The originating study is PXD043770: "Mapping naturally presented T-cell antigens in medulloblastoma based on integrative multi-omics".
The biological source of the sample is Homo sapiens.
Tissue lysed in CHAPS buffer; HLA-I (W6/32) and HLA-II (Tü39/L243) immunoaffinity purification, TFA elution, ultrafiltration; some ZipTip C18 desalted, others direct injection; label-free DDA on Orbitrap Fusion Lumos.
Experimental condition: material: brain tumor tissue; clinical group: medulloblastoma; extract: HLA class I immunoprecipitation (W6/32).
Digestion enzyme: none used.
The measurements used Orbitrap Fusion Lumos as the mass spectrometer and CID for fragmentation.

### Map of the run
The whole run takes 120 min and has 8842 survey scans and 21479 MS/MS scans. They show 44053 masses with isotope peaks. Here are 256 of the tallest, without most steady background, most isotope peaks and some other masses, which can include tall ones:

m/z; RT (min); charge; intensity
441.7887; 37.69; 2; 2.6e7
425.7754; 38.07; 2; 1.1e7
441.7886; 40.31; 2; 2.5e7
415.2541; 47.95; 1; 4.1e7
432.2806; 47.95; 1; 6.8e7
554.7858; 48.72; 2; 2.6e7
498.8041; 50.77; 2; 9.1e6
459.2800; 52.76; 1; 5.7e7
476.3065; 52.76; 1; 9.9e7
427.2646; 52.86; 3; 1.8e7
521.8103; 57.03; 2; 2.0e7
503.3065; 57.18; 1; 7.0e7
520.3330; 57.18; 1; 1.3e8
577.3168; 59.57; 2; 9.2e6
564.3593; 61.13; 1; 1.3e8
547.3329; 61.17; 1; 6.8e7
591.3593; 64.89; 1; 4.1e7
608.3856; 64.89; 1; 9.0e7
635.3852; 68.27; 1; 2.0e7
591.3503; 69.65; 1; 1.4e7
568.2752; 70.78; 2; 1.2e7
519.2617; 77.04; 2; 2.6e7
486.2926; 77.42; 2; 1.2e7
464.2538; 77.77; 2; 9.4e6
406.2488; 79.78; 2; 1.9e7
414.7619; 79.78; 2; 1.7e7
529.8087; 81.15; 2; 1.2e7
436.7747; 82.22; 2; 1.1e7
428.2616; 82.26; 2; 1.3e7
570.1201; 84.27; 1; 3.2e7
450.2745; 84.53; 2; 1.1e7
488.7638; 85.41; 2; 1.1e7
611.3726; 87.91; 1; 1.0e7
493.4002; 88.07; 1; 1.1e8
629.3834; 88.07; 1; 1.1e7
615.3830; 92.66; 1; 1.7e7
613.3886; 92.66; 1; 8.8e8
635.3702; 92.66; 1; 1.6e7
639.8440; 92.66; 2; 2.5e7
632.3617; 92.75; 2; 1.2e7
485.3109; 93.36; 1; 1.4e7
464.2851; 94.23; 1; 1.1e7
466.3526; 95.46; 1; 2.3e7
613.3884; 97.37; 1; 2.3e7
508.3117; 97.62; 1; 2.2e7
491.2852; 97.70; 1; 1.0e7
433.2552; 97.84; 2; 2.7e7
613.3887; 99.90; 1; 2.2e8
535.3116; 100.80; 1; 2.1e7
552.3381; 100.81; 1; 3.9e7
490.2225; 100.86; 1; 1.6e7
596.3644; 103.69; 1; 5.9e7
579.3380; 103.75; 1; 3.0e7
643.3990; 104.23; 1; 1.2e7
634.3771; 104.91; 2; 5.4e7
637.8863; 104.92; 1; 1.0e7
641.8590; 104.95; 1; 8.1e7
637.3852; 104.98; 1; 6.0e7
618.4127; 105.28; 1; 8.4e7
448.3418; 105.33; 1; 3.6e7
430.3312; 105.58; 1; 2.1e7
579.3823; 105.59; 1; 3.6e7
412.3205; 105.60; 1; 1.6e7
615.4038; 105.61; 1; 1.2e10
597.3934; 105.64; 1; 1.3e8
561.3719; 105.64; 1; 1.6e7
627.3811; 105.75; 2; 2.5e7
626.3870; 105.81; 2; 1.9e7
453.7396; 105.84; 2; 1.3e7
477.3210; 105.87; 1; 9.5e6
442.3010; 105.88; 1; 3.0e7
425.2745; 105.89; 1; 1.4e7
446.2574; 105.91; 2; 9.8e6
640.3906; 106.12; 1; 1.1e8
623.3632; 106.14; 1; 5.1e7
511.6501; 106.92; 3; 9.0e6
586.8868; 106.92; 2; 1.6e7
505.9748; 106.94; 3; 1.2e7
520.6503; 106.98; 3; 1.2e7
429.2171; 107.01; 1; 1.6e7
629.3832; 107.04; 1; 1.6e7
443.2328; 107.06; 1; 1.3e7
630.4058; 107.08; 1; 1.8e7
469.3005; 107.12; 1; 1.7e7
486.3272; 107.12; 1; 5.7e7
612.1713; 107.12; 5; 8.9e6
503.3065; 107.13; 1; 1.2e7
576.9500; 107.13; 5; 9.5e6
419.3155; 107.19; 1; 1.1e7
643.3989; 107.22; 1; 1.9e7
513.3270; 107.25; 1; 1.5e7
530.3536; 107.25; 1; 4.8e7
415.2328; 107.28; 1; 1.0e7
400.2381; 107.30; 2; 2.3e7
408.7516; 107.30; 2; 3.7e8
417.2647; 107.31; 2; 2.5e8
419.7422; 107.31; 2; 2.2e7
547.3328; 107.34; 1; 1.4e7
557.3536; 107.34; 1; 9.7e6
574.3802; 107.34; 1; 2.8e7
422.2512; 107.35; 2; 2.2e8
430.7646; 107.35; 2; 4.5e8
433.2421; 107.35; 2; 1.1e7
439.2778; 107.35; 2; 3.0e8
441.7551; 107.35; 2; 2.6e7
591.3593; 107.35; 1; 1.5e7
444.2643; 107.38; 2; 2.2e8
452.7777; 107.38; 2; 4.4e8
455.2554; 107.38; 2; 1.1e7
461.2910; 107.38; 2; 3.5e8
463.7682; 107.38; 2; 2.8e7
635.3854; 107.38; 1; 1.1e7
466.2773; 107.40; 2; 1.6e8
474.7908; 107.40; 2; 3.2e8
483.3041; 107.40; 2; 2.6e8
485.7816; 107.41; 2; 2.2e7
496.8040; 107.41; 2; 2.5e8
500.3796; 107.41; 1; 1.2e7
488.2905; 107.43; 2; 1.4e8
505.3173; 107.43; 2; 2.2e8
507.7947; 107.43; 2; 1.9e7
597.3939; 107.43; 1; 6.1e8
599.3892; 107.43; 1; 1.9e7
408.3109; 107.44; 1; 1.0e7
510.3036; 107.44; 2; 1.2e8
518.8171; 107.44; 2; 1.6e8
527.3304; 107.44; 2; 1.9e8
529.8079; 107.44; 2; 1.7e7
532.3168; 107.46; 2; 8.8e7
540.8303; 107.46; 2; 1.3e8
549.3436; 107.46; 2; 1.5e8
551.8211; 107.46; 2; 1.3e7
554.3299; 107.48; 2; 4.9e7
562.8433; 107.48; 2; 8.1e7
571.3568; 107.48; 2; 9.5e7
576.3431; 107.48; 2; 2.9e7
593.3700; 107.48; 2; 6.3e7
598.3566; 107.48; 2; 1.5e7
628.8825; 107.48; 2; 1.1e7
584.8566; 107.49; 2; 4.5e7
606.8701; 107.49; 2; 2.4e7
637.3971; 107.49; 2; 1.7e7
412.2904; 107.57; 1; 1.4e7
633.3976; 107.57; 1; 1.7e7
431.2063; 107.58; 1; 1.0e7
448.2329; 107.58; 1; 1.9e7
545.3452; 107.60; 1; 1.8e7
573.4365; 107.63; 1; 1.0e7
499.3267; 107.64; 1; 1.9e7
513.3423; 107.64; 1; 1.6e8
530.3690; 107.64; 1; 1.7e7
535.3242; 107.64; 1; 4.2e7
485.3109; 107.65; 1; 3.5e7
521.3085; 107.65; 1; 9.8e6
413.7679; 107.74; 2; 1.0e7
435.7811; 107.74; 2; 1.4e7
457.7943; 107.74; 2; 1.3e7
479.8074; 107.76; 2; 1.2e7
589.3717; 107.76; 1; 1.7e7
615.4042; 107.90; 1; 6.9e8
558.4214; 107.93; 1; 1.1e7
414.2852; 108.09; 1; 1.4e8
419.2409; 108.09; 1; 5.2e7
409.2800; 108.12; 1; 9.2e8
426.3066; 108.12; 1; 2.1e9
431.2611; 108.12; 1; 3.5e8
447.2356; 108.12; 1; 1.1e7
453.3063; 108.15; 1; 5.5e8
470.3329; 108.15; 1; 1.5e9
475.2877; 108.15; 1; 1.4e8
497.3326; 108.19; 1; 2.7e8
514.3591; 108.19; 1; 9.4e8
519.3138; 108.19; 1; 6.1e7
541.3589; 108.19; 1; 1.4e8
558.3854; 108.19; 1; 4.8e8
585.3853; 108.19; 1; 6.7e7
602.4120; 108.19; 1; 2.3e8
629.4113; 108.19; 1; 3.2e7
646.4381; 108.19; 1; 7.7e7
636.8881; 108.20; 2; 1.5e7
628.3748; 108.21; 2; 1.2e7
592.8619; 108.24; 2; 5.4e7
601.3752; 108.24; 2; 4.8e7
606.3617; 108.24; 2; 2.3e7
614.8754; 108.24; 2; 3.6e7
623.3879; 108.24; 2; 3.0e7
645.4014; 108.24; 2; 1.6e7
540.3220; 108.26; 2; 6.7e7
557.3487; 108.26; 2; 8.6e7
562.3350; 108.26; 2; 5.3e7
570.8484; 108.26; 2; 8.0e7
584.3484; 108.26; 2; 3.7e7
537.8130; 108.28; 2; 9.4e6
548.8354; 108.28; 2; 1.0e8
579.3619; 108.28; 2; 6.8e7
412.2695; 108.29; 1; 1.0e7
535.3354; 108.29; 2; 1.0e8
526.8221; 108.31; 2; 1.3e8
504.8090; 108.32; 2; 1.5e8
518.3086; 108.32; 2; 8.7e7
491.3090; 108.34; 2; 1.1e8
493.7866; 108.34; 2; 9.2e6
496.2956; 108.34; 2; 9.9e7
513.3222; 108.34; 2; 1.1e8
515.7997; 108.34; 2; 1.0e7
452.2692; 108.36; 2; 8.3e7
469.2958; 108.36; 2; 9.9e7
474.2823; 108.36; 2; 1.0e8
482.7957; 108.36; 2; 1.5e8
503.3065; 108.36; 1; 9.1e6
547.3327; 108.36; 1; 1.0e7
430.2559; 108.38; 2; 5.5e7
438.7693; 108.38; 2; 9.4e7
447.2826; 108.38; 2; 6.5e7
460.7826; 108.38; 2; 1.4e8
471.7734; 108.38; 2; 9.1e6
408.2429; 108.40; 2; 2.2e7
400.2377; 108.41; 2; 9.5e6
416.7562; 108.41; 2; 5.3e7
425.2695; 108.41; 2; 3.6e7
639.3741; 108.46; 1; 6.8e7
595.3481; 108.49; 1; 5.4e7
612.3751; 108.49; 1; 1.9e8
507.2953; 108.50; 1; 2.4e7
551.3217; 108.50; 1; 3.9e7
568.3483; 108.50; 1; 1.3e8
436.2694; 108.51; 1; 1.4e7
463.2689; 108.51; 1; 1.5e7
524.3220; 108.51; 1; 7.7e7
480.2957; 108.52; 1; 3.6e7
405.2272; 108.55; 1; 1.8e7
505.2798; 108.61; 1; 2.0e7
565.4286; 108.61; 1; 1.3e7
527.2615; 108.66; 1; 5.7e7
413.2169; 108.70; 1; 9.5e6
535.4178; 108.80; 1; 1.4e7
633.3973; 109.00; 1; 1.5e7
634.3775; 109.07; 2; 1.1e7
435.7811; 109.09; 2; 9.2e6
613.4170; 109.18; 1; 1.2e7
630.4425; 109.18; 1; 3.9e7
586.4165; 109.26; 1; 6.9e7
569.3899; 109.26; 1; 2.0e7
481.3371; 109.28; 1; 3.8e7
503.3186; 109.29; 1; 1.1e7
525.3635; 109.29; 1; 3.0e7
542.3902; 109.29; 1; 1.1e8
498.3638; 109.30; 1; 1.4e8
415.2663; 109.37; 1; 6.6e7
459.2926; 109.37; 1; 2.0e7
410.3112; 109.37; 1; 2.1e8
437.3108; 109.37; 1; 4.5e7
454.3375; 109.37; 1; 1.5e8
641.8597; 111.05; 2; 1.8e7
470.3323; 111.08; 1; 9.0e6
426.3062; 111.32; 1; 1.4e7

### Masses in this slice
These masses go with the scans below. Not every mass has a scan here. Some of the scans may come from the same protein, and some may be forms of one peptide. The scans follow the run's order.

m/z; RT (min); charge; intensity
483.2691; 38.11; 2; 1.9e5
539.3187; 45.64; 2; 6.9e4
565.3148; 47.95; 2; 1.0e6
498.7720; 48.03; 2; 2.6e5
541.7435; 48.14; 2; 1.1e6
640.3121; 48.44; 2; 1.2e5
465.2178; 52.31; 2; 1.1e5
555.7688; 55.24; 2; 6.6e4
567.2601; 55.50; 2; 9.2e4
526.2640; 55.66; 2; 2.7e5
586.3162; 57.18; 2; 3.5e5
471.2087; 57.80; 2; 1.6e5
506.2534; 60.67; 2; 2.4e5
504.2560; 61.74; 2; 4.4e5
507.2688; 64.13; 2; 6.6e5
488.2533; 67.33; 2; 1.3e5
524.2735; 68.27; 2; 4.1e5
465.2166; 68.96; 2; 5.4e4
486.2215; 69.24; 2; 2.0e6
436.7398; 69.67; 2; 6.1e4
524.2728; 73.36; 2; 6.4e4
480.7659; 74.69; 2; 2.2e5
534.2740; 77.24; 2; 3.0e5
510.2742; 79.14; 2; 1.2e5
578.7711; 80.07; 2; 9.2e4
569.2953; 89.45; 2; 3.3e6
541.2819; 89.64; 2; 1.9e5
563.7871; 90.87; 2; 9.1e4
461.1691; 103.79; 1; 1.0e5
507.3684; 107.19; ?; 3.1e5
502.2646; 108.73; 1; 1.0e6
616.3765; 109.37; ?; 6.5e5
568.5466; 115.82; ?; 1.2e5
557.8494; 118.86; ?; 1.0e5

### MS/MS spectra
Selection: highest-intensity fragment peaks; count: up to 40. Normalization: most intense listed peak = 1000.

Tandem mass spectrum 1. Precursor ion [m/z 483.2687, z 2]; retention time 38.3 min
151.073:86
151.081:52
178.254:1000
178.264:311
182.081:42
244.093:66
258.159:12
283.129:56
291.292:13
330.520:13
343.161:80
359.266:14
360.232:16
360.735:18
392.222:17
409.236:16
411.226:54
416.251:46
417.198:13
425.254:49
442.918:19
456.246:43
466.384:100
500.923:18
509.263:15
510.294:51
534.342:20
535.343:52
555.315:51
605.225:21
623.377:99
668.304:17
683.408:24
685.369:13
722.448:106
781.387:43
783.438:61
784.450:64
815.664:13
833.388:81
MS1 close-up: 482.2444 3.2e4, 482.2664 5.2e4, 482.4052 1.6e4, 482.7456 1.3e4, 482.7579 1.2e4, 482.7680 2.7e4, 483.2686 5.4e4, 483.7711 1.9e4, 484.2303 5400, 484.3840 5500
Best match: NEVLVKTY
Confidence in the match: 0.99
Could also be: none
Source protein: Nucleosome assembly protein 1-like 3 (NAP1L3, Q99457)
What each peak is: y6 (722.448) | y5 (623.377) | b3 (343.161) | b2 (244.093) | b7 (784.450) | y2 (283.129) | y3 (411.226) | y4 (510.294) | b5 (555.315) | b4 (456.246) | y1 (182.081) | b6 (683.408)

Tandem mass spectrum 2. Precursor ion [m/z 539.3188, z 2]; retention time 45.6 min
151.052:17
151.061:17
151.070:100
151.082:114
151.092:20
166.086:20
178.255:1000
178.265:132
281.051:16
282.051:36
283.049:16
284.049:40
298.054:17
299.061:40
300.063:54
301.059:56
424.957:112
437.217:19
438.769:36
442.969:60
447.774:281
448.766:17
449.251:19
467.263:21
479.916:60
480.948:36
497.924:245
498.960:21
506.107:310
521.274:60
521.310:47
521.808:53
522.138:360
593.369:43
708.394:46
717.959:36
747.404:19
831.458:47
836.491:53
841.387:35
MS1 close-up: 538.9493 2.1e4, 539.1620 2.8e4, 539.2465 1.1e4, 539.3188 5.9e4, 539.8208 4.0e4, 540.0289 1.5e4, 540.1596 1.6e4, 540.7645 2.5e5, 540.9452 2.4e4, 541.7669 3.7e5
Best match: QLKDKISVF
Confidence in the match: 0.90
Could also be: none
Source protein: Protein rogdi homolog (ROGDI, Q9GZN7)
What each peak is: b8-H2O²⁺ (447.774) | y7 (836.491) | y6 (708.394) | y5 (593.369) | b4-H2O (467.263) | y1 (166.086)

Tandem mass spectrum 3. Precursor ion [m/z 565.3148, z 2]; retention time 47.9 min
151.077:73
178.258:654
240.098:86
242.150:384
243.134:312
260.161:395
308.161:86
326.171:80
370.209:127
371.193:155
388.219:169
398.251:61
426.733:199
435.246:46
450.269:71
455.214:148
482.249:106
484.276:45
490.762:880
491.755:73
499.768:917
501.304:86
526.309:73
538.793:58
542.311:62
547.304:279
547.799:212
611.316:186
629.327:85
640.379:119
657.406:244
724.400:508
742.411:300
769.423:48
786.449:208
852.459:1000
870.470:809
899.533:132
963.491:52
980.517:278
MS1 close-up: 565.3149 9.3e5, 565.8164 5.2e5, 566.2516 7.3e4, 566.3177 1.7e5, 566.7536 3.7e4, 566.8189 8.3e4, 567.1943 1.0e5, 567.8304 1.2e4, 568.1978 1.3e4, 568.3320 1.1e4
Best match: ETIERLQQL
Confidence in the match: 0.99
Could also be: none
Source protein: Threonine--tRNA ligase 1, cytoplasmic (TARS1, P26639)
What each peak is: b7-H2O (852.459) | b8²⁺ (499.768) | b8-H2O²⁺ (490.762) | b7 (870.470) | b6-H2O (724.400) | y2 (260.161) | y2-H2O (242.150) | y2-NH3 (243.134) | b6 (742.411) | b8-H2O (980.517) | y5 (657.406) | y6 (786.449) | b7-H2O²⁺ (426.733) | b5-H2O (611.316) | y3 (388.219) | y3-NH3 (371.193) | b4-H2O (455.214) | y7 (899.533) | y3-H2O (370.209) | y5-NH3 (640.379) | y4 (501.304) | b5 (629.327) | b3-H2O (326.171) | internal RLQQ (526.309) | y7²⁺ (450.269) | internal RLQ (398.251) | y6-NH3 (769.423) | y4-NH3 (484.276)

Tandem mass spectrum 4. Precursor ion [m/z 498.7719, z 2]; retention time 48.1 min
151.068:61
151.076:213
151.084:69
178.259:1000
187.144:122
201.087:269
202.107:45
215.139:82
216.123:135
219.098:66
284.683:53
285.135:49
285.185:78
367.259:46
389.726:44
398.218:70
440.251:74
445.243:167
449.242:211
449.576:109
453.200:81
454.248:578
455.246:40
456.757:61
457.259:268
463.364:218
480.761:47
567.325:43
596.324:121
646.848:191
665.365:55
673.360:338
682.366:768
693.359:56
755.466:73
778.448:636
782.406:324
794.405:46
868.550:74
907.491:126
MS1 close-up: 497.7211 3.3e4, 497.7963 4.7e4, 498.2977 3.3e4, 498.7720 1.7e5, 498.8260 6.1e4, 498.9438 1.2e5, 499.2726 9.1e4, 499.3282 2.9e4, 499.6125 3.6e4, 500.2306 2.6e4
Best match: TLAEHIIEA
Confidence in the match: 0.95
Could also be: none
Source protein: Calmodulin-binding transcription activator 1 (CAMTA1, Q9Y6Y1)
What each peak is: b7 (778.448) | b8²⁺ (454.248) | y7 (782.406) | y2-H2O (201.087) | b8-H2O²⁺ (445.243) | b8 (907.491) | a2 (187.144) | b2 (215.139) | y2 (219.098) | y6-H2O (693.359) | b6 (665.365) | b7²⁺ (389.726)

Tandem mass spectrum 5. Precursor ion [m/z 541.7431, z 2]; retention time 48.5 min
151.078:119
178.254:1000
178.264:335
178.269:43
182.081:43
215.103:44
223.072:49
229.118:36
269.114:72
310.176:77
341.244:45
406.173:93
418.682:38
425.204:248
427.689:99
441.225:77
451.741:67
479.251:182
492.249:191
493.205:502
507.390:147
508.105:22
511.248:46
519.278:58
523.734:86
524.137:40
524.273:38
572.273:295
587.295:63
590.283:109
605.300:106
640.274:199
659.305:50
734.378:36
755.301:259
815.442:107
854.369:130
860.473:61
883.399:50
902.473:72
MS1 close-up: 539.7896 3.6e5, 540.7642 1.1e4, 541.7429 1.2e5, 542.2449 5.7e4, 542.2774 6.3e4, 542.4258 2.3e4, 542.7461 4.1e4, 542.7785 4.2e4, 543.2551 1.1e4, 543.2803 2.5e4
Best match: EVVDFSSHY
Confidence in the match: 0.99
Could also be: none
Source protein: F-box/LRR-repeat protein 4 (FBXL4, Q9UKA2)
What each peak is: y4 (493.205) | b5-H2O (572.273) | y6 (755.301) | b4-H2O (425.204) | y5 (640.274) | y7 (854.369) | b5 (590.283) | y7²⁺ (427.689) | y3 (406.173) | b3-H2O (310.176) | b6-H2O (659.305) | b8-H2O (883.399) | internal VD (215.103) | y1 (182.081) | y7-H2O²⁺ (418.682) | b2 (229.118)

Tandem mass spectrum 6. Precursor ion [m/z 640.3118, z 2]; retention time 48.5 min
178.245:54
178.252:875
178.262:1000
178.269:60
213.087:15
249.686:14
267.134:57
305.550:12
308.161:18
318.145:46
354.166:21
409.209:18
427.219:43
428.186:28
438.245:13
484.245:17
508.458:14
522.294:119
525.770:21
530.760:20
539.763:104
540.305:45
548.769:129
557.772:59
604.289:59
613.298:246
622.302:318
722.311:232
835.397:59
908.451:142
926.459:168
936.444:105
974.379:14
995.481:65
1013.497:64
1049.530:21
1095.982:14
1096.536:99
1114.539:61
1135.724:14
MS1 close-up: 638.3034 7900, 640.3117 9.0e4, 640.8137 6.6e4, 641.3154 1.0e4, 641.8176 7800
Best match: ETITLSHGSSTF
Confidence in the match: 0.99
Could also be: none
Source protein: Inter-alpha-trypsin inhibitor heavy chain H2 (ITIH2, P19823)
What each peak is: y7 (722.311) | b9 (926.459) | b9-H2O (908.451) | b11-H2O²⁺ (548.769) | y9 (936.444) | b11-H2O (1096.536) | b10-H2O (995.481) | b10 (1013.497) | b11 (1114.539) | b11²⁺ (557.772) | y8 (835.397) | y2 (267.134) | y6²⁺ (318.145) | b5-H2O (540.305) | b4-H2O (427.219) | y10 (1049.530) | y3 (354.166) | b2-H2O (213.087)

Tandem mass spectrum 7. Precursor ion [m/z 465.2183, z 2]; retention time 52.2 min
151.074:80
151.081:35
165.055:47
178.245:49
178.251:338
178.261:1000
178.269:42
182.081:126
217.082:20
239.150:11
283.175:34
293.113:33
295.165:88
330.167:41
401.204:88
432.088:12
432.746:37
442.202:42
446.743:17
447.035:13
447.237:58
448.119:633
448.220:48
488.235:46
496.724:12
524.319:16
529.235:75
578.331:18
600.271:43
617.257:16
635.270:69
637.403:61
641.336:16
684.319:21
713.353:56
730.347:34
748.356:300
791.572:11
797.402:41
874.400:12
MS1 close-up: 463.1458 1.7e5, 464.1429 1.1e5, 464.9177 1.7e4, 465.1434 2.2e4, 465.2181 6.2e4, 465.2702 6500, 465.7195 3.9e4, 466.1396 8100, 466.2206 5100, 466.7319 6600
Best match: SEIASM[Oxidation]LY
Confidence in the match: 0.99
Could also be: none
Source protein: KN motif and ankyrin repeat domain-containing protein 2 (KANK2, Q63ZY3)
What each peak is: b7 (748.356) | y1 (182.081) | y2 (295.165) | b4 (401.204) | y4 (529.235) | b6 (635.270) | y6 (713.353) | b5 (488.235) | y5 (600.271) | y3 (442.202) | b3 (330.167) | b7-H2O (730.347) | b2 (217.082) | b6-H2O (617.257)

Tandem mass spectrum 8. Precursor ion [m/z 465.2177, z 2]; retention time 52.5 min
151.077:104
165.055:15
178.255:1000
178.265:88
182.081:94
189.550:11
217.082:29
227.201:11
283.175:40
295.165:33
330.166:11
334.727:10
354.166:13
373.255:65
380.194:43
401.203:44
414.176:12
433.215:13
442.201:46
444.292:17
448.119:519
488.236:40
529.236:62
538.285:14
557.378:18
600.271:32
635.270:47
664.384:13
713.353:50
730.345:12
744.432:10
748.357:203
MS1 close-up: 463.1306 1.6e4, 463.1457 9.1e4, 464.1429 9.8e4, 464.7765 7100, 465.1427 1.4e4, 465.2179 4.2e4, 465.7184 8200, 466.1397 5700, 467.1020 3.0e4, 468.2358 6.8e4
The same precursor as scan 7 and at about the same time. Shared peaks include that scan's b6, b7, y1, y2, y3, y4, y5 and y6.
Best match: SEIASM[Oxidation]LY
Confidence in the match: 0.99
Could also be: none
Source protein: KN motif and ankyrin repeat domain-containing protein 2 (KANK2, Q63ZY3)
What each peak is: b7 (748.357) | y1 (182.081) | y4 (529.236) | y6 (713.353) | b6 (635.270) | y3 (442.201) | b4 (401.203) | b5 (488.236) | y2 (295.165) | y5 (600.271) | b2 (217.082) | b7-H2O (730.345) | b3 (330.166)

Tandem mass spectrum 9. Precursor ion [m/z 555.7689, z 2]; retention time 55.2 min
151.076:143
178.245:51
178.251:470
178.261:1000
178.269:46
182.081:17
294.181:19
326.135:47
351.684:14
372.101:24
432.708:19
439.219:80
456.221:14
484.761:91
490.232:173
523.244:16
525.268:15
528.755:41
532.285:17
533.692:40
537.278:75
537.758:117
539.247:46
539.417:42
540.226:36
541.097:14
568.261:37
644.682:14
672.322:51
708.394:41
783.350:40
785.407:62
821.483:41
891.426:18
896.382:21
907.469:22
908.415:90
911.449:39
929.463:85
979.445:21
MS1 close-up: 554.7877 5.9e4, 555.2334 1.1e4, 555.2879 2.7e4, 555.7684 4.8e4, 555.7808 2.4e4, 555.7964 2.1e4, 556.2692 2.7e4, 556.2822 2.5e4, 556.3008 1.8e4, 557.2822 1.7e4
Best match: EVVNTELGSY
Confidence in the match: 0.90
Could also be: none
Source protein: Calmodulin-binding transcription activator 1 (CAMTA1, Q9Y6Y1)
What each peak is: b9 (929.463) | y4 (439.219) | b7 (785.407) | b6 (672.322) | y3 (326.135) | y7 (783.350) | b9-H2O (911.449) | y5 (568.261) | y1 (182.081) | b5-H2O (525.268)

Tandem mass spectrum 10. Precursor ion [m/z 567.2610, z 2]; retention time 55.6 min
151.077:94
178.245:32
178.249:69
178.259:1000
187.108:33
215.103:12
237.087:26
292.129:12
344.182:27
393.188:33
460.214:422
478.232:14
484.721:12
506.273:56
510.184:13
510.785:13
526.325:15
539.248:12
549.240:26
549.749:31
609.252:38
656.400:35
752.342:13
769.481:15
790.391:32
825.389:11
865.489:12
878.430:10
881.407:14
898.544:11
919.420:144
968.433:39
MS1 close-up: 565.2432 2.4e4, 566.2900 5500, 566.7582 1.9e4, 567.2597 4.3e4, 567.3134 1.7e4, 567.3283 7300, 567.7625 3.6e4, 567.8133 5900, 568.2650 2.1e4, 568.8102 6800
Best match: DVPDKYYSF
Confidence in the match: 0.90
Could also be: none
Source protein: Ectonucleotide pyrophosphatase/phosphodiesterase family member 1 (ENPP1, P22413)
What each peak is: y7²⁺ (460.214) | y7 (919.420) | b8 (968.433) | a2 (187.108) | b7 (881.407) | b8²⁺ (484.721) | b2 (215.103)

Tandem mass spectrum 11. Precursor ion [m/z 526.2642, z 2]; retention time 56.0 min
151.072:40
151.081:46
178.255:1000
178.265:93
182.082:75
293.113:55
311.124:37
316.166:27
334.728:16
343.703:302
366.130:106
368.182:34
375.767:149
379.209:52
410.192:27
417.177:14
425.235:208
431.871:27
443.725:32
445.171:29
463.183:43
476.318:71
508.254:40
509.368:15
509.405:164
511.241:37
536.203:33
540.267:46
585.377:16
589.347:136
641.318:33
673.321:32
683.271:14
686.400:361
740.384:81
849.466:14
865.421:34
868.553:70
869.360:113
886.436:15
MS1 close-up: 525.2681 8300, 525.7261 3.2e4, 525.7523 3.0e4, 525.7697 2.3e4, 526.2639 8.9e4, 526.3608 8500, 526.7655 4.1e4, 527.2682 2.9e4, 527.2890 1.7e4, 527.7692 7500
Best match: SDYPPLGRF
Confidence in the match: 0.99
Could also be: none
Source protein: Elongation factor 1-alpha 1 (EEF1A1, P68104) (or a close relative)
What each peak is: y6 (686.400) | y6²⁺ (343.703) | y7²⁺ (425.235) | y5 (589.347) | b3 (366.130) | y3 (379.209) | b4 (463.183) | b8²⁺ (443.725) | b6 (673.321) | b4-H2O (445.171) | b8 (886.436) | y7 (849.466)

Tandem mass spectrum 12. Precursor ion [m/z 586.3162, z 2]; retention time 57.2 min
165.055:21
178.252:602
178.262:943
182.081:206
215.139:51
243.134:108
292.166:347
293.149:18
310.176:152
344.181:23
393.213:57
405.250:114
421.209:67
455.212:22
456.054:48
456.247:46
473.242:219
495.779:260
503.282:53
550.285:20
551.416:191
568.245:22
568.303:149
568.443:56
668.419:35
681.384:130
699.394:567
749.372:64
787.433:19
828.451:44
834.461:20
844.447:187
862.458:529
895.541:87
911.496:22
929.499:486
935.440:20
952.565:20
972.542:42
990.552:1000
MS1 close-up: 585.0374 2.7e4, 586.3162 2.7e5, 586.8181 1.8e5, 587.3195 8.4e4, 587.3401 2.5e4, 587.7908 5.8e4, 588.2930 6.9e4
Best match: IETELIYKY
Confidence in the match: 0.99
Could also be: none
Source protein: ATPase MORC2 (MORC2, Q9Y6X9)
What each peak is: b8 (990.552) | b6 (699.394) | b7 (862.458) | y7 (929.499) | y2-H2O (292.166) | b8²⁺ (495.779) | y3 (473.242) | y1 (182.081) | b7-H2O (844.447) | y2 (310.176) | b5-H2O (568.303) | b6-H2O (681.384) | internal IYK (405.250) | b2 (243.134) | a2 (215.139) | y7-H2O²⁺ (456.247) | y6 (828.451) | b8-H2O (972.542) | b3 (344.181) | b4-H2O (455.212) | y7-H2O (911.496) | a7 (834.461) | y2-NH3 (293.149)

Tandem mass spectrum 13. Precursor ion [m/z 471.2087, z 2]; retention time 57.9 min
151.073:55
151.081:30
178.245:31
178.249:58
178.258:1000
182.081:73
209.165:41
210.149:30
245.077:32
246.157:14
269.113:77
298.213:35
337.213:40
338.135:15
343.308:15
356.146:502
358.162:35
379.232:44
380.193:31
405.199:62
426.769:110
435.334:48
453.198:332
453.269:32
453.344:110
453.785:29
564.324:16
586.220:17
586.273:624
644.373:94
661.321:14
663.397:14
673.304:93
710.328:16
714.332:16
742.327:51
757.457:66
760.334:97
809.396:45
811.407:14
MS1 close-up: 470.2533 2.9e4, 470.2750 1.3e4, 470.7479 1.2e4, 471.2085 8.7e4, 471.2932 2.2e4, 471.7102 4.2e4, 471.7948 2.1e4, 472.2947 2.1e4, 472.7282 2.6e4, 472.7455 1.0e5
Best match: DEIDISSY
Confidence in the match: 0.99
Could also be: none
Source protein: Spliceosome RNA helicase DDX39B (DDX39B, Q13838)
What each peak is: b5 (586.273) | y3 (356.146) | b7 (760.334) | b6 (673.304) | y2 (269.113) | y1 (182.081) | b7-H2O (742.327) | b3 (358.162) | b2 (245.077) | y3-H2O (338.135)

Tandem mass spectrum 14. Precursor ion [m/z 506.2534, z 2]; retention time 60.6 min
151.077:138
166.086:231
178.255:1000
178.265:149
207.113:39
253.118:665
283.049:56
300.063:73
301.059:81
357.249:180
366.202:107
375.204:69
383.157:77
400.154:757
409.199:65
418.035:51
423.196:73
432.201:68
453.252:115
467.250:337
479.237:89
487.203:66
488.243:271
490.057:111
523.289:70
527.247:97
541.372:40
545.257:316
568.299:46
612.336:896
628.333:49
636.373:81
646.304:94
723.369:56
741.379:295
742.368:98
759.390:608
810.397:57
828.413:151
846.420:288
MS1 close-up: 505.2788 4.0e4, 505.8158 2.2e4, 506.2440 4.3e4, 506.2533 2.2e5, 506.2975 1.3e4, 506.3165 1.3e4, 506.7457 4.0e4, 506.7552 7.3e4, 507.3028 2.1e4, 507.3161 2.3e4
Best match: VDKSDTISF
Confidence in the match: 0.55
Could also be: ETVNTTISF (confidence 0.30); another sequence or form (confidence 0.15)
What each peak is (best match): y2 (253.118) | b7 (759.390) | y4 (467.250) | b5 (545.257) | b7-H2O (741.379) | b8 (846.420) | y1 (166.086) | b8-H2O (828.413) | y3 (366.202) | b7-NH3 (742.368) | b5-H2O (527.247) | b6 (646.304)

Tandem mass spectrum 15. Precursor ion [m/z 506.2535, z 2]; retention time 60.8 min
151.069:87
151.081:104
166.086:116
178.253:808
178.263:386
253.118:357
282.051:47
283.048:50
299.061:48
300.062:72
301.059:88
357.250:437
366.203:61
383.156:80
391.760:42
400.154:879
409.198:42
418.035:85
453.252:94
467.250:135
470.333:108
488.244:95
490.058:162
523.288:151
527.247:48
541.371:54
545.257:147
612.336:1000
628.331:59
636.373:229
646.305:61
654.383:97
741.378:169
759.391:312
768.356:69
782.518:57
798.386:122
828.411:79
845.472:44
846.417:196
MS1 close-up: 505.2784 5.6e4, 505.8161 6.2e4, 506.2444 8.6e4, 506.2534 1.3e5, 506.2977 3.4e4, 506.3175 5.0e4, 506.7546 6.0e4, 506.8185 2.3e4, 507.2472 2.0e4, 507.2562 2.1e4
Best match: VDKSDTISF
Confidence in the match: 0.60
Could also be: ETVNTTISF (confidence 0.25); another sequence or form (confidence 0.15)
What each peak is (best match): y2 (253.118) | b7 (759.391) | b8 (846.417) | b7-H2O (741.378) | b5 (545.257) | y4 (467.250) | y1 (166.086) | b8-H2O (828.411) | b6 (646.305) | y3 (366.203) | b5-H2O (527.247)

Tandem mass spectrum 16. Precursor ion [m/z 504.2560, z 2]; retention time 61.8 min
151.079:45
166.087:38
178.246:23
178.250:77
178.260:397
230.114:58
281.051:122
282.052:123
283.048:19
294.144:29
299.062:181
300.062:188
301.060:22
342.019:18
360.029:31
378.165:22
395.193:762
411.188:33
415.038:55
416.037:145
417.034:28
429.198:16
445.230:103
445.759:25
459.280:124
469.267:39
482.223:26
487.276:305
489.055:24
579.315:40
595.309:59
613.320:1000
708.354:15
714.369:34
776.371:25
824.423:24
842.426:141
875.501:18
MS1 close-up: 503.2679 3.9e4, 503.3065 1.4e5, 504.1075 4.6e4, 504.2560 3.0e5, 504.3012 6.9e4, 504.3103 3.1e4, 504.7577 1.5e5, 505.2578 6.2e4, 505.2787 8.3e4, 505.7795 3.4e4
Best match: EVAEAITQF
Confidence in the match: 0.99
Could also be: none
Source protein: Protein phosphatase 1H (PPM1H, Q9ULR3)
What each peak is: b6 (613.320) | y3 (395.193) | b8 (842.426) | b6-H2O (595.309) | internal TQ (230.114) | y5 (579.315) | y1 (166.087) | b7 (714.369) | b4-H2O (411.188) | y2 (294.144) | b5-H2O (482.223) | b8-H2O (824.423) | y3-NH3 (378.165) | b4 (429.198) | y6 (708.354)

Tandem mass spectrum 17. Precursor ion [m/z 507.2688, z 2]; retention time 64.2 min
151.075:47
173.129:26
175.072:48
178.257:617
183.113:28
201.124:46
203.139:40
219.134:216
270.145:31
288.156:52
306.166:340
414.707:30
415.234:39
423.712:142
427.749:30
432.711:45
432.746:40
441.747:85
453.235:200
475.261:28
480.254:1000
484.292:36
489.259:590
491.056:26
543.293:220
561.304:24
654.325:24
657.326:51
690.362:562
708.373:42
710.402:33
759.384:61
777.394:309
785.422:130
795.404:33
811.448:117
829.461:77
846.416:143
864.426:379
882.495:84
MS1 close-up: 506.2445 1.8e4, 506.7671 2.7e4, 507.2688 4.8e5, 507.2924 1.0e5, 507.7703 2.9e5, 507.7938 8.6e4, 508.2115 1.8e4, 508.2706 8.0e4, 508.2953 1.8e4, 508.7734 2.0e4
Best match: EVKGFFSSL
Confidence in the match: 0.99
Could also be: none
Source protein: Endoplasmic reticulum aminopeptidase 1 (ERAP1, Q9NZ08)
What each peak is: b6-H2O (690.362) | b8-H2O (864.426) | y3 (306.166) | b7-H2O (777.394) | b5-H2O (543.293) | y2 (219.134) | y4 (453.235) | y7 (785.422) | y3-H2O (288.156) | y6 (657.326) | internal SS (175.072) | a2 (201.124) | b6 (708.373) | b7 (795.404) | b5 (561.304)

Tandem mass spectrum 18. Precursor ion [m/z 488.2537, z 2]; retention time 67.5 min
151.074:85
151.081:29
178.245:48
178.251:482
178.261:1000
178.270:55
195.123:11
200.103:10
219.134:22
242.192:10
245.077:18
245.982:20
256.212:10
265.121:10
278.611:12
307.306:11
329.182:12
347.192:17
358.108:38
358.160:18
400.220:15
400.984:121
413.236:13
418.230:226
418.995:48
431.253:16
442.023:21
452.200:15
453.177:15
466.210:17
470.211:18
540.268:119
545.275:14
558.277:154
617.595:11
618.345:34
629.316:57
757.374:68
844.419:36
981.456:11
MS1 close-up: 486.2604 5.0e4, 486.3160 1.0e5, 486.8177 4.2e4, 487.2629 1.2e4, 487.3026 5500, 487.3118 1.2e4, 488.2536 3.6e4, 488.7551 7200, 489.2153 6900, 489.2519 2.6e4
Best match: DEISIAQSL
Confidence in the match: 0.99
Could also be: none
Source protein: Rho GTPase-activating protein 42 (ARHGAP42, A6NI28)
What each peak is: y4 (418.230) | b5 (558.277) | b5-H2O (540.268) | b7 (757.374) | b6 (629.316) | y6 (618.345) | y2 (219.134) | b3 (358.160) | b2 (245.077) | y3 (347.192) | y4-H2O (400.220) | y3-H2O (329.182)

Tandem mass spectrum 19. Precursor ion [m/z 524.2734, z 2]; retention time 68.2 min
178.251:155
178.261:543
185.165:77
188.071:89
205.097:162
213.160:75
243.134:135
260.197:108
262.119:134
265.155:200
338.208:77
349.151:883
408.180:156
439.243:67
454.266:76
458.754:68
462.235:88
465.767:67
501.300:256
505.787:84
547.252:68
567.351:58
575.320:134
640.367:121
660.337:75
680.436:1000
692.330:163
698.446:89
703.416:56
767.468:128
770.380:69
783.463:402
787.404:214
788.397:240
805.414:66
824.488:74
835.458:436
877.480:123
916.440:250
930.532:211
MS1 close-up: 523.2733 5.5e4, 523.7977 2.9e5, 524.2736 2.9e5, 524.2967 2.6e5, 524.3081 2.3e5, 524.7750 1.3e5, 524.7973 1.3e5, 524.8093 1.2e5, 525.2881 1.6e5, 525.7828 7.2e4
Best match: EIIGNIM[Oxidation]EI
Confidence in the match: 0.95
Could also be: none
Source protein: SH3 and PX domain-containing protein 2A (SH3PXD2A, Q5TCZ1)
What each peak is: b8 (916.440) | b7 (787.404) | y6 (692.330) | y3 (408.180) | b2 (243.134) | b6 (640.367) | b3-H2O (338.208) | b7-NH3 (770.380) | y7 (805.414)
Apparently also in the isolation window: ETLKLISGW [z=2] - y1 (205.097) | y2 (262.119) | y3 (349.151) | y4 (462.235) | y5 (575.320) | b6 (698.446) | y6 (703.416)

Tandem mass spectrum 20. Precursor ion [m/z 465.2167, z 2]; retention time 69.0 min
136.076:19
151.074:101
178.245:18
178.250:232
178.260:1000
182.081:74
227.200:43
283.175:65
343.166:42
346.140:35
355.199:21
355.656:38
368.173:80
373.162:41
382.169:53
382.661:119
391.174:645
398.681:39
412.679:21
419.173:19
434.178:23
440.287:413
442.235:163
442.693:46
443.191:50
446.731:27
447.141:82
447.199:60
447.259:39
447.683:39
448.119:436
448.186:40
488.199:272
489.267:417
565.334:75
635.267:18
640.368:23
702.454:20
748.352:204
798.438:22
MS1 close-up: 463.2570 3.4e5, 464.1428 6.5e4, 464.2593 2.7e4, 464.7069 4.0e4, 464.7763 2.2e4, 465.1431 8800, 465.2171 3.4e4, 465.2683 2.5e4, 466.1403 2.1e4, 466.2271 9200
Best match: DESGVFIY
Confidence in the match: 0.40
Could also be: another sequence or form (confidence 0.60)
Source protein: Coatomer subunit alpha (COPA, P53621), if the peptide is right
What each peak is: b5 (488.199) | b7 (748.352) | y3 (442.235) | y1 (182.081) | Imm-Y (136.076) | b6 (635.267)

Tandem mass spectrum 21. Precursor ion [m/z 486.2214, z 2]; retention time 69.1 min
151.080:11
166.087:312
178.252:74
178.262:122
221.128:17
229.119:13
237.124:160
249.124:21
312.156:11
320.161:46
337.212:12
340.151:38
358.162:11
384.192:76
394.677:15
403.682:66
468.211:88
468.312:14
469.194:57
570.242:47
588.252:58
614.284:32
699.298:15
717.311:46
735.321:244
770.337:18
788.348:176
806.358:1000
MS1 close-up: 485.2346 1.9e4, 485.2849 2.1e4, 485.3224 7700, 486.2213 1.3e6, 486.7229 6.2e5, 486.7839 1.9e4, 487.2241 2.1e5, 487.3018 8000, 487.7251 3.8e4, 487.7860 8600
Best match: EEVETFAF
Confidence in the match: 0.99
Could also be: none
Source protein: Heat shock protein HSP 90-beta (HSP90AB1, P08238) (or a close relative)
What each peak is: b7 (806.358) | y1 (166.087) | b6 (735.321) | b7-H2O (788.348) | y2 (237.124) | y3 (384.192) | b5 (588.252) | b4-H2O (469.194) | b5-H2O (570.242) | b6-H2O (717.311) | internal TFA (320.161) | b3-H2O (340.151) | y5 (614.284) | internal TF (249.124) | internal TF-CO (221.128) | internal EV (229.119) | b3 (358.162)

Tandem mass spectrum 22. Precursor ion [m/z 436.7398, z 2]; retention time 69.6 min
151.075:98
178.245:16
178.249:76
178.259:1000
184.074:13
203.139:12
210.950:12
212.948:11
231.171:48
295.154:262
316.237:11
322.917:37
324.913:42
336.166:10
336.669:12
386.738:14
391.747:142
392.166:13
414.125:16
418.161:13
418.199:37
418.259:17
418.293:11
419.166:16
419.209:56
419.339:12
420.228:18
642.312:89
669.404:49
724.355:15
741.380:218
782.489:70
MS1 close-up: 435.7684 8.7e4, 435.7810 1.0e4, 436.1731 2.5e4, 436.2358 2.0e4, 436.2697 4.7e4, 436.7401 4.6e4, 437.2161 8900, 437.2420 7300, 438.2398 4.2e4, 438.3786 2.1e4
Best match: no reliable match

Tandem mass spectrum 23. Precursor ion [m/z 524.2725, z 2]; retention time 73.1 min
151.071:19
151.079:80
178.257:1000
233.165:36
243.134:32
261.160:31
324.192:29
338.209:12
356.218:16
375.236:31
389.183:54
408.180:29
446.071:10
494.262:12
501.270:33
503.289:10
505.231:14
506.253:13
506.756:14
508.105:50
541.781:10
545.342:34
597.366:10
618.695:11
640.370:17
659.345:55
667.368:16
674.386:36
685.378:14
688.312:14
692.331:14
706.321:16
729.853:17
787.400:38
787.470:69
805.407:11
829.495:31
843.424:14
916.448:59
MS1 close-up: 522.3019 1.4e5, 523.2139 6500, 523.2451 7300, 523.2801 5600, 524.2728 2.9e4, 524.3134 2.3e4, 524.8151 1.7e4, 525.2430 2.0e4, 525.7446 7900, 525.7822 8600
The same precursor as scan 19, but 5 min later. Shared peaks include that scan's b2, b6, b7, b8, y3, y6 and y7.
Best match: EIIGNIM[Oxidation]EI
Confidence in the match: 0.85
Could also be: another sequence or form (confidence 0.15)
Source protein: SH3 and PX domain-containing protein 2A (SH3PXD2A, Q5TCZ1)
What each peak is: b8 (916.448) | b7 (787.400) | b2 (243.134) | y3 (408.180) | b6 (640.370) | b3 (356.218) | y6 (692.331) | b3-H2O (338.209) | y7 (805.407)
Apparently also in the isolation window: EIVGPYPSW [z=2] - y3 (389.183) | b6 (659.345) | y6 (706.321) | b8 (843.424)

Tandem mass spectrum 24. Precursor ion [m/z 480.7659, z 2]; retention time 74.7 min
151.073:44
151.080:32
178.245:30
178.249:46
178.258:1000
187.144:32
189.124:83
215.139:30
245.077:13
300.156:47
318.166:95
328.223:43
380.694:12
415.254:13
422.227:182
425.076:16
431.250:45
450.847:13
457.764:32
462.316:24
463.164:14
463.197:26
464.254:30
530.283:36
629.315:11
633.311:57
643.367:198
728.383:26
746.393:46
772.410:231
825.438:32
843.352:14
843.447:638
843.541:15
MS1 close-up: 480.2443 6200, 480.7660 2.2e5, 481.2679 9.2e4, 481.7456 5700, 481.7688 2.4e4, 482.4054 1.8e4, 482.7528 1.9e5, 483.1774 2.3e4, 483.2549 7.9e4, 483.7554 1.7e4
Best match: TLISDIEAV
Confidence in the match: 0.99
Could also be: none
Source protein: Tetraspanin-14 (TSPAN14, Q8NG11)
What each peak is: b8 (843.447) | b7 (772.410) | b6 (643.367) | y3 (318.166) | y2 (189.124) | y6 (633.311) | y3-H2O (300.156) | y7 (746.393) | y4 (431.250) | b3 (328.223) | b5 (530.283) | b8-H2O (825.438) | a2 (187.144) | b2 (215.139) | y7-H2O (728.383) | b4 (415.254)

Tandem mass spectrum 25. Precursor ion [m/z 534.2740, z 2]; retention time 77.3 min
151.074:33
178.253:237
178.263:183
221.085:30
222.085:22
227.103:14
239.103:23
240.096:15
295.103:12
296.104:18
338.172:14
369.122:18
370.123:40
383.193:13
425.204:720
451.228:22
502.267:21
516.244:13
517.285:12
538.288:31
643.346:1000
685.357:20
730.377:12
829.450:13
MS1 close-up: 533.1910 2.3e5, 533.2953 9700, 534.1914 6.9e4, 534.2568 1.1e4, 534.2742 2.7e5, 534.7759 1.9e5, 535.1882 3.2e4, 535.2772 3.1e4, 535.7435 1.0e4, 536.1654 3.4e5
Best match: GVPEFISVGY
Confidence in the match: 0.99
Could also be: none
Source protein: Major histocompatibility complex class I-related protein 1 (MR1, Q95460)
What each peak is: b6 (643.346) | y4 (425.204) | y5 (538.288) | y2 (239.103) | y6 (685.357) | internal PE (227.103) | y3 (338.172) | b8 (829.450) | b4 (383.193) | b7 (730.377)

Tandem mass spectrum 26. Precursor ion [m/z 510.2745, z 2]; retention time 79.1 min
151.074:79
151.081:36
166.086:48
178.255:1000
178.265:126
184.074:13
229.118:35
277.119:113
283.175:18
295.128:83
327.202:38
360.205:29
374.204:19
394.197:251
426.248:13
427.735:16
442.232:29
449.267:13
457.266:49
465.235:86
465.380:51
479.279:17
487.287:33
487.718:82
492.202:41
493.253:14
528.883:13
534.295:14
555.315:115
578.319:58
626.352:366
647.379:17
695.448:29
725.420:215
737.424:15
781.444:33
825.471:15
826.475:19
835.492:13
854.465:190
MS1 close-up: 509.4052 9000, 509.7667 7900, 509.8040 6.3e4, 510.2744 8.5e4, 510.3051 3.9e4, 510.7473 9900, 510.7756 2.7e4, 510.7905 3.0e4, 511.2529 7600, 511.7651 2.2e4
Best match: NEVVLAVEF
Confidence in the match: 0.98
Could also be: none
Source protein: Echinoderm microtubule-associated protein-like 4 (EML4, Q9HC35)
What each peak is: b6 (626.352) | y3 (394.197) | b7 (725.420) | b8 (854.465) | b5 (555.315) | y2-H2O (277.119) | y4 (465.235) | y2 (295.128) | y5 (578.319) | y1 (166.086) | internal EV (229.118) | b4 (442.232)
Apparently also in the isolation window: FLSSVIQNL [z=2] - y3 (374.204) | y4 (487.287) | b5 (534.295) | b6 (647.379)

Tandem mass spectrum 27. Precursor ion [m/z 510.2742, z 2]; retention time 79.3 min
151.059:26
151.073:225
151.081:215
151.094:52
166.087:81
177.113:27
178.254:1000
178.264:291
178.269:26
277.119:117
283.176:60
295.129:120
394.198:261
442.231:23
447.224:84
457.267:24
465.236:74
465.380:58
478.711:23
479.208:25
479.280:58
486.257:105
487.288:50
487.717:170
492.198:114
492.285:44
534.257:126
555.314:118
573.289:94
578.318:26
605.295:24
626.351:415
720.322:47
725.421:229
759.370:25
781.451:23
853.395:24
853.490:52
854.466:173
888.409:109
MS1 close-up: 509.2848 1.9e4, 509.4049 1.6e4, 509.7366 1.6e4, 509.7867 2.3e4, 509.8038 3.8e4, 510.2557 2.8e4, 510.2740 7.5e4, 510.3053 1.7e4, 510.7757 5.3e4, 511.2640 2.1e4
Same precursor as scan 26 and at about the same time. Shared peaks include that scan's b6, b7, b8, y1, y2, y3, y4 and y5.
Best match: NEVVLAVEF
Confidence in the match: 0.98
Could also be: none
Source protein: Echinoderm microtubule-associated protein-like 4 (EML4, Q9HC35)
What each peak is: b6 (626.351) | y3 (394.198) | b7 (725.421) | b8 (854.466) | y2 (295.129) | b5 (555.314) | y2-H2O (277.119) | y4-H2O (447.224) | y1 (166.087) | y4 (465.236) | y5 (578.318) | b4 (442.231)
Apparently also in the isolation window: SLVDASWEL [z=2] - b5 (486.257) | y4 (534.257) | b6 (573.289) | y5 (605.295) | y6 (720.322) | b7 (759.370) | b8 (888.409)

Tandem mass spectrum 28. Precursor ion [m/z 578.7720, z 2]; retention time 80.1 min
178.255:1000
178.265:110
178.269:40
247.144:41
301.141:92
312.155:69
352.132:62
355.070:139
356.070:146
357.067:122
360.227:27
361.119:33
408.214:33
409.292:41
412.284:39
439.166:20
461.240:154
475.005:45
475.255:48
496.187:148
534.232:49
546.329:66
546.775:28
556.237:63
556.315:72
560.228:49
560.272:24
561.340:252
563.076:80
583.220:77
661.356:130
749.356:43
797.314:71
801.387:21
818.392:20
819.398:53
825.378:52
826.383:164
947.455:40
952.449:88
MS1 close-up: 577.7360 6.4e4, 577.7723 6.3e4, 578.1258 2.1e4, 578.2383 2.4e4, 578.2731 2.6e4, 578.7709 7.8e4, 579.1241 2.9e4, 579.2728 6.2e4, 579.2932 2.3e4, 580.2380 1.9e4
Best match: FVIDVSGSM[Oxidation]W
Confidence in the match: 0.99
Could also be: none
Source protein: Inter-alpha-trypsin inhibitor heavy chain H2 (ITIH2, P19823)
What each peak is: y4 (496.187) | b6 (661.356) | b9 (952.449) | y5 (583.220) | b5-H2O (556.315) | y7 (797.314) | y2 (352.132) | b4 (475.255) | b2 (247.144) | p-CH4SO²⁺ (546.775) | b3 (360.227) | y3 (439.166)

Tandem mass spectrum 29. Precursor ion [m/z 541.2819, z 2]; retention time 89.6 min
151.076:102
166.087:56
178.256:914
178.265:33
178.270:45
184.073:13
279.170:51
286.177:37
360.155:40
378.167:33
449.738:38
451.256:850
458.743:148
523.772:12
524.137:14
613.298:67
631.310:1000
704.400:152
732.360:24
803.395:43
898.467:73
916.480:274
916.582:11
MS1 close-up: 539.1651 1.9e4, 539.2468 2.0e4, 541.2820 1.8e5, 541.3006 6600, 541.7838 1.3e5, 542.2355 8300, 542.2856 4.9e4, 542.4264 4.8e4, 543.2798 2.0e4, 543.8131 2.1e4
Best match: ETFPGVTALF
Confidence in the match: 0.99
Could also be: none
Source protein: Major histocompatibility complex class I-related protein 1 (MR1, Q95460)
What each peak is: b6 (631.310) | y4 (451.256) | b9 (916.480) | y7 (704.400) | b9-H2O (898.467) | b6-H2O (613.298) | y1 (166.087) | y2 (279.170) | b8 (803.395) | b3-H2O (360.155) | internal TAL (286.177) | b3 (378.167) | b7 (732.360)

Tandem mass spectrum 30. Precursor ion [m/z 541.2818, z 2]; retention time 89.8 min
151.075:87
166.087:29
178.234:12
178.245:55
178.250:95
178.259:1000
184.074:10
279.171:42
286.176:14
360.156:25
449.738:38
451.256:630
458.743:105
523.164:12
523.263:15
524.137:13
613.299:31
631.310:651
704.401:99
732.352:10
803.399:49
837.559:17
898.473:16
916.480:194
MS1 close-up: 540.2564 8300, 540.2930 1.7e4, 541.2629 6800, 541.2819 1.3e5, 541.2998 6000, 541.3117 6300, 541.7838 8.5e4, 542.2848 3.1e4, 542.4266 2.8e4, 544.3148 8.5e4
Same precursor as scan 29 and at about the same time. Recurring here: that scan's b6, b7, b8, b9, y1, y2, y4 and y7.
Best match: ETFPGVTALF
Confidence in the match: 0.99
Could also be: none
Source protein: Major histocompatibility complex class I-related protein 1 (MR1, Q95460)
What each peak is: b6 (631.310) | y4 (451.256) | b9 (916.480) | y7 (704.401) | b8 (803.399) | y2 (279.171) | b6-H2O (613.299) | y1 (166.087) | b3-H2O (360.156) | b9-H2O (898.473) | internal TAL (286.176) | b7 (732.352)

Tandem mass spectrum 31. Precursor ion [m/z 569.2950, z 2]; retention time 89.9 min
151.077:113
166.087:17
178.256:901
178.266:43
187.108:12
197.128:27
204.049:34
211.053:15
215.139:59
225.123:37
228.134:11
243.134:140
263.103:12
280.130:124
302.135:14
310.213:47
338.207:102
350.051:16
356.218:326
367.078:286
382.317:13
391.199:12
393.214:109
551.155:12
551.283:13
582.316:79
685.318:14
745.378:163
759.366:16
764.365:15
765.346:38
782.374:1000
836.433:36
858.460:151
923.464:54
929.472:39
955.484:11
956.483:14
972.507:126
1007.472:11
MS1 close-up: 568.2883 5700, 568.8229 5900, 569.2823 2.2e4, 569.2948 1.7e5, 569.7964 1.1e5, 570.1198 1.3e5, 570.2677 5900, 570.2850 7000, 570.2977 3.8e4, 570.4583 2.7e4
Best match: ELIPEYLNF
Confidence in the match: 0.99
Could also be: none
Source protein: Heat shock protein HSP 90-beta (HSP90AB1, P08238) (or a close relative)
What each peak is: y6 (782.374) | b3 (356.218) | b6 (745.378) | b7 (858.460) | b2 (243.134) | b8 (972.507) | y2 (280.130) | y3 (393.214) | b3-H2O (338.207) | b5 (582.316) | a2 (215.139) | y6-NH3 (765.346) | b2-H2O (225.123) | y1 (166.087) | y6-H2O (764.365) | y5 (685.318) | internal YLN (391.199) | y2-NH3 (263.103) | b8-NH3 (955.484) | internal LN (228.134)

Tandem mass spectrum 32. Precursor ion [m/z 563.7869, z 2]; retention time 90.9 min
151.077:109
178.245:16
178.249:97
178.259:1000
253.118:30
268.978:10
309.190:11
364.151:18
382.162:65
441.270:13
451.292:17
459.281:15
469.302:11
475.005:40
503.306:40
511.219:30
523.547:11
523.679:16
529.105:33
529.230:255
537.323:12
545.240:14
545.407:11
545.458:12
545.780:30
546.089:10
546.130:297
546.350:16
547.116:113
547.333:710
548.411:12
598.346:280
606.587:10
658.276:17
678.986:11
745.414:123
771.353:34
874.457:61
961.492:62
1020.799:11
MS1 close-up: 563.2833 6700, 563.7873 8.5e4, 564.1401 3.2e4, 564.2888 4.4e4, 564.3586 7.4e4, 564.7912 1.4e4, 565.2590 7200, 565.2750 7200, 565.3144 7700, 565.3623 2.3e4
Best match: EIILEFESF
Confidence in the match: 0.99
Could also be: none
Source protein: Neuropilin-1 (NRP1, O14786)
What each peak is: b5 (598.346) | y4 (529.230) | b6 (745.414) | y3 (382.162) | b8 (961.492) | b7 (874.457) | y6 (771.353) | y2 (253.118) | y4-H2O (511.219) | y3-H2O (364.151) | b4-H2O (451.292) | y5 (658.276) | b4 (469.302)

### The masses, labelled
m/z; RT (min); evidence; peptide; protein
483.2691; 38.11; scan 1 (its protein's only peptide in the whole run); NEVLVKTY; NAP1L3 (rests on one peptide)
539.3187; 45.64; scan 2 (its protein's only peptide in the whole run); QLKDKISVF; ROGDI (rests on one peptide)
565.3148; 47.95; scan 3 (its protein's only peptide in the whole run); ETIERLQQL; TARS1 (rests on one peptide)
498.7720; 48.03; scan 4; TLAEHIIEA; CAMTA1
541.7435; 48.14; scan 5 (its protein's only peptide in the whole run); EVVDFSSHY; FBXL4 (rests on one peptide)
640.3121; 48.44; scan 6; ETITLSHGSSTF; ITIH2
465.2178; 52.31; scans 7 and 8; SEIASM[Oxidation]LY; KANK2
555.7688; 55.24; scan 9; EVVNTELGSY; CAMTA1
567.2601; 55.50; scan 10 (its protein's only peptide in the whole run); DVPDKYYSF; ENPP1 (rests on one peptide)
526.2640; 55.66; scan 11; SDYPPLGRF; EEF1A1 (or a close relative)
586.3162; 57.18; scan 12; IETELIYKY; MORC2
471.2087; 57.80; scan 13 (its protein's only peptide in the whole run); DEIDISSY; DDX39B (rests on one peptide)
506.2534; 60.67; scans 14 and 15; VDKSDTISF (uncertain); -
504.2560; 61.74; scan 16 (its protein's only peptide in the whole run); EVAEAITQF; PPM1H (rests on one peptide)
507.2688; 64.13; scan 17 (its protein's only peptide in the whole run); EVKGFFSSL; ERAP1 (rests on one peptide)
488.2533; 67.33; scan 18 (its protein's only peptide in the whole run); DEISIAQSL; ARHGAP42 (rests on one peptide)
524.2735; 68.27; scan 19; EIIGNIM[Oxidation]EI; SH3PXD2A
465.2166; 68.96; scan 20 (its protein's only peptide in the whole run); DESGVFIY (only a guess); COPA, if the peptide is right (rests on one peptide)
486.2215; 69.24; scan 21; EEVETFAF; HSP90AB1 (or a close relative)
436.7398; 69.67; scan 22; unlabelled; -
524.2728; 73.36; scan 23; EIIGNIM[Oxidation]EI; SH3PXD2A
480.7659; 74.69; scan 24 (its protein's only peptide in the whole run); TLISDIEAV; TSPAN14 (rests on one peptide)
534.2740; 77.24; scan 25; GVPEFISVGY; MR1
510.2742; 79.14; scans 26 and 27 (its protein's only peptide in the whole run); NEVVLAVEF; EML4 (rests on one peptide)
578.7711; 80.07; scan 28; FVIDVSGSM[Oxidation]W; ITIH2
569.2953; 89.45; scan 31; ELIPEYLNF; HSP90AB1 (or a close relative)
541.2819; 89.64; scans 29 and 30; ETFPGVTALF; MR1
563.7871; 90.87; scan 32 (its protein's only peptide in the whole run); EIILEFESF; NRP1 (rests on one peptide)
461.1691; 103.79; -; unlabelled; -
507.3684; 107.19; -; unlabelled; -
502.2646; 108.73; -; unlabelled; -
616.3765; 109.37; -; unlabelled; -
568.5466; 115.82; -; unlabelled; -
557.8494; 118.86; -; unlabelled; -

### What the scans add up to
- Scans 4 and 9: 2 peptides of Calmodulin-binding transcription activator 1 (CAMTA1, Q9Y6Y1). These scans cover residues 1368-1377 and 1399-1407 of its 1673 residues.
- Scans 6 and 28: 2 peptides of Inter-alpha-trypsin inhibitor heavy chain H2 (ITIH2, P19823). These scans cover residues 313-322 and 778-789 of its 946 residues.
- Scans 21 and 31: 2 peptides of Heat shock protein HSP 90-beta (HSP90AB1, P08238). These scans cover residues 10-17 and 368-376 of its 724 residues. Each could also come from a close relative.
- Scans 25, 29 and 30: 2 peptides of Major histocompatibility complex class I-related protein 1 (MR1, Q95460). These scans cover residues 40-49 and 212-221 of its 341 residues.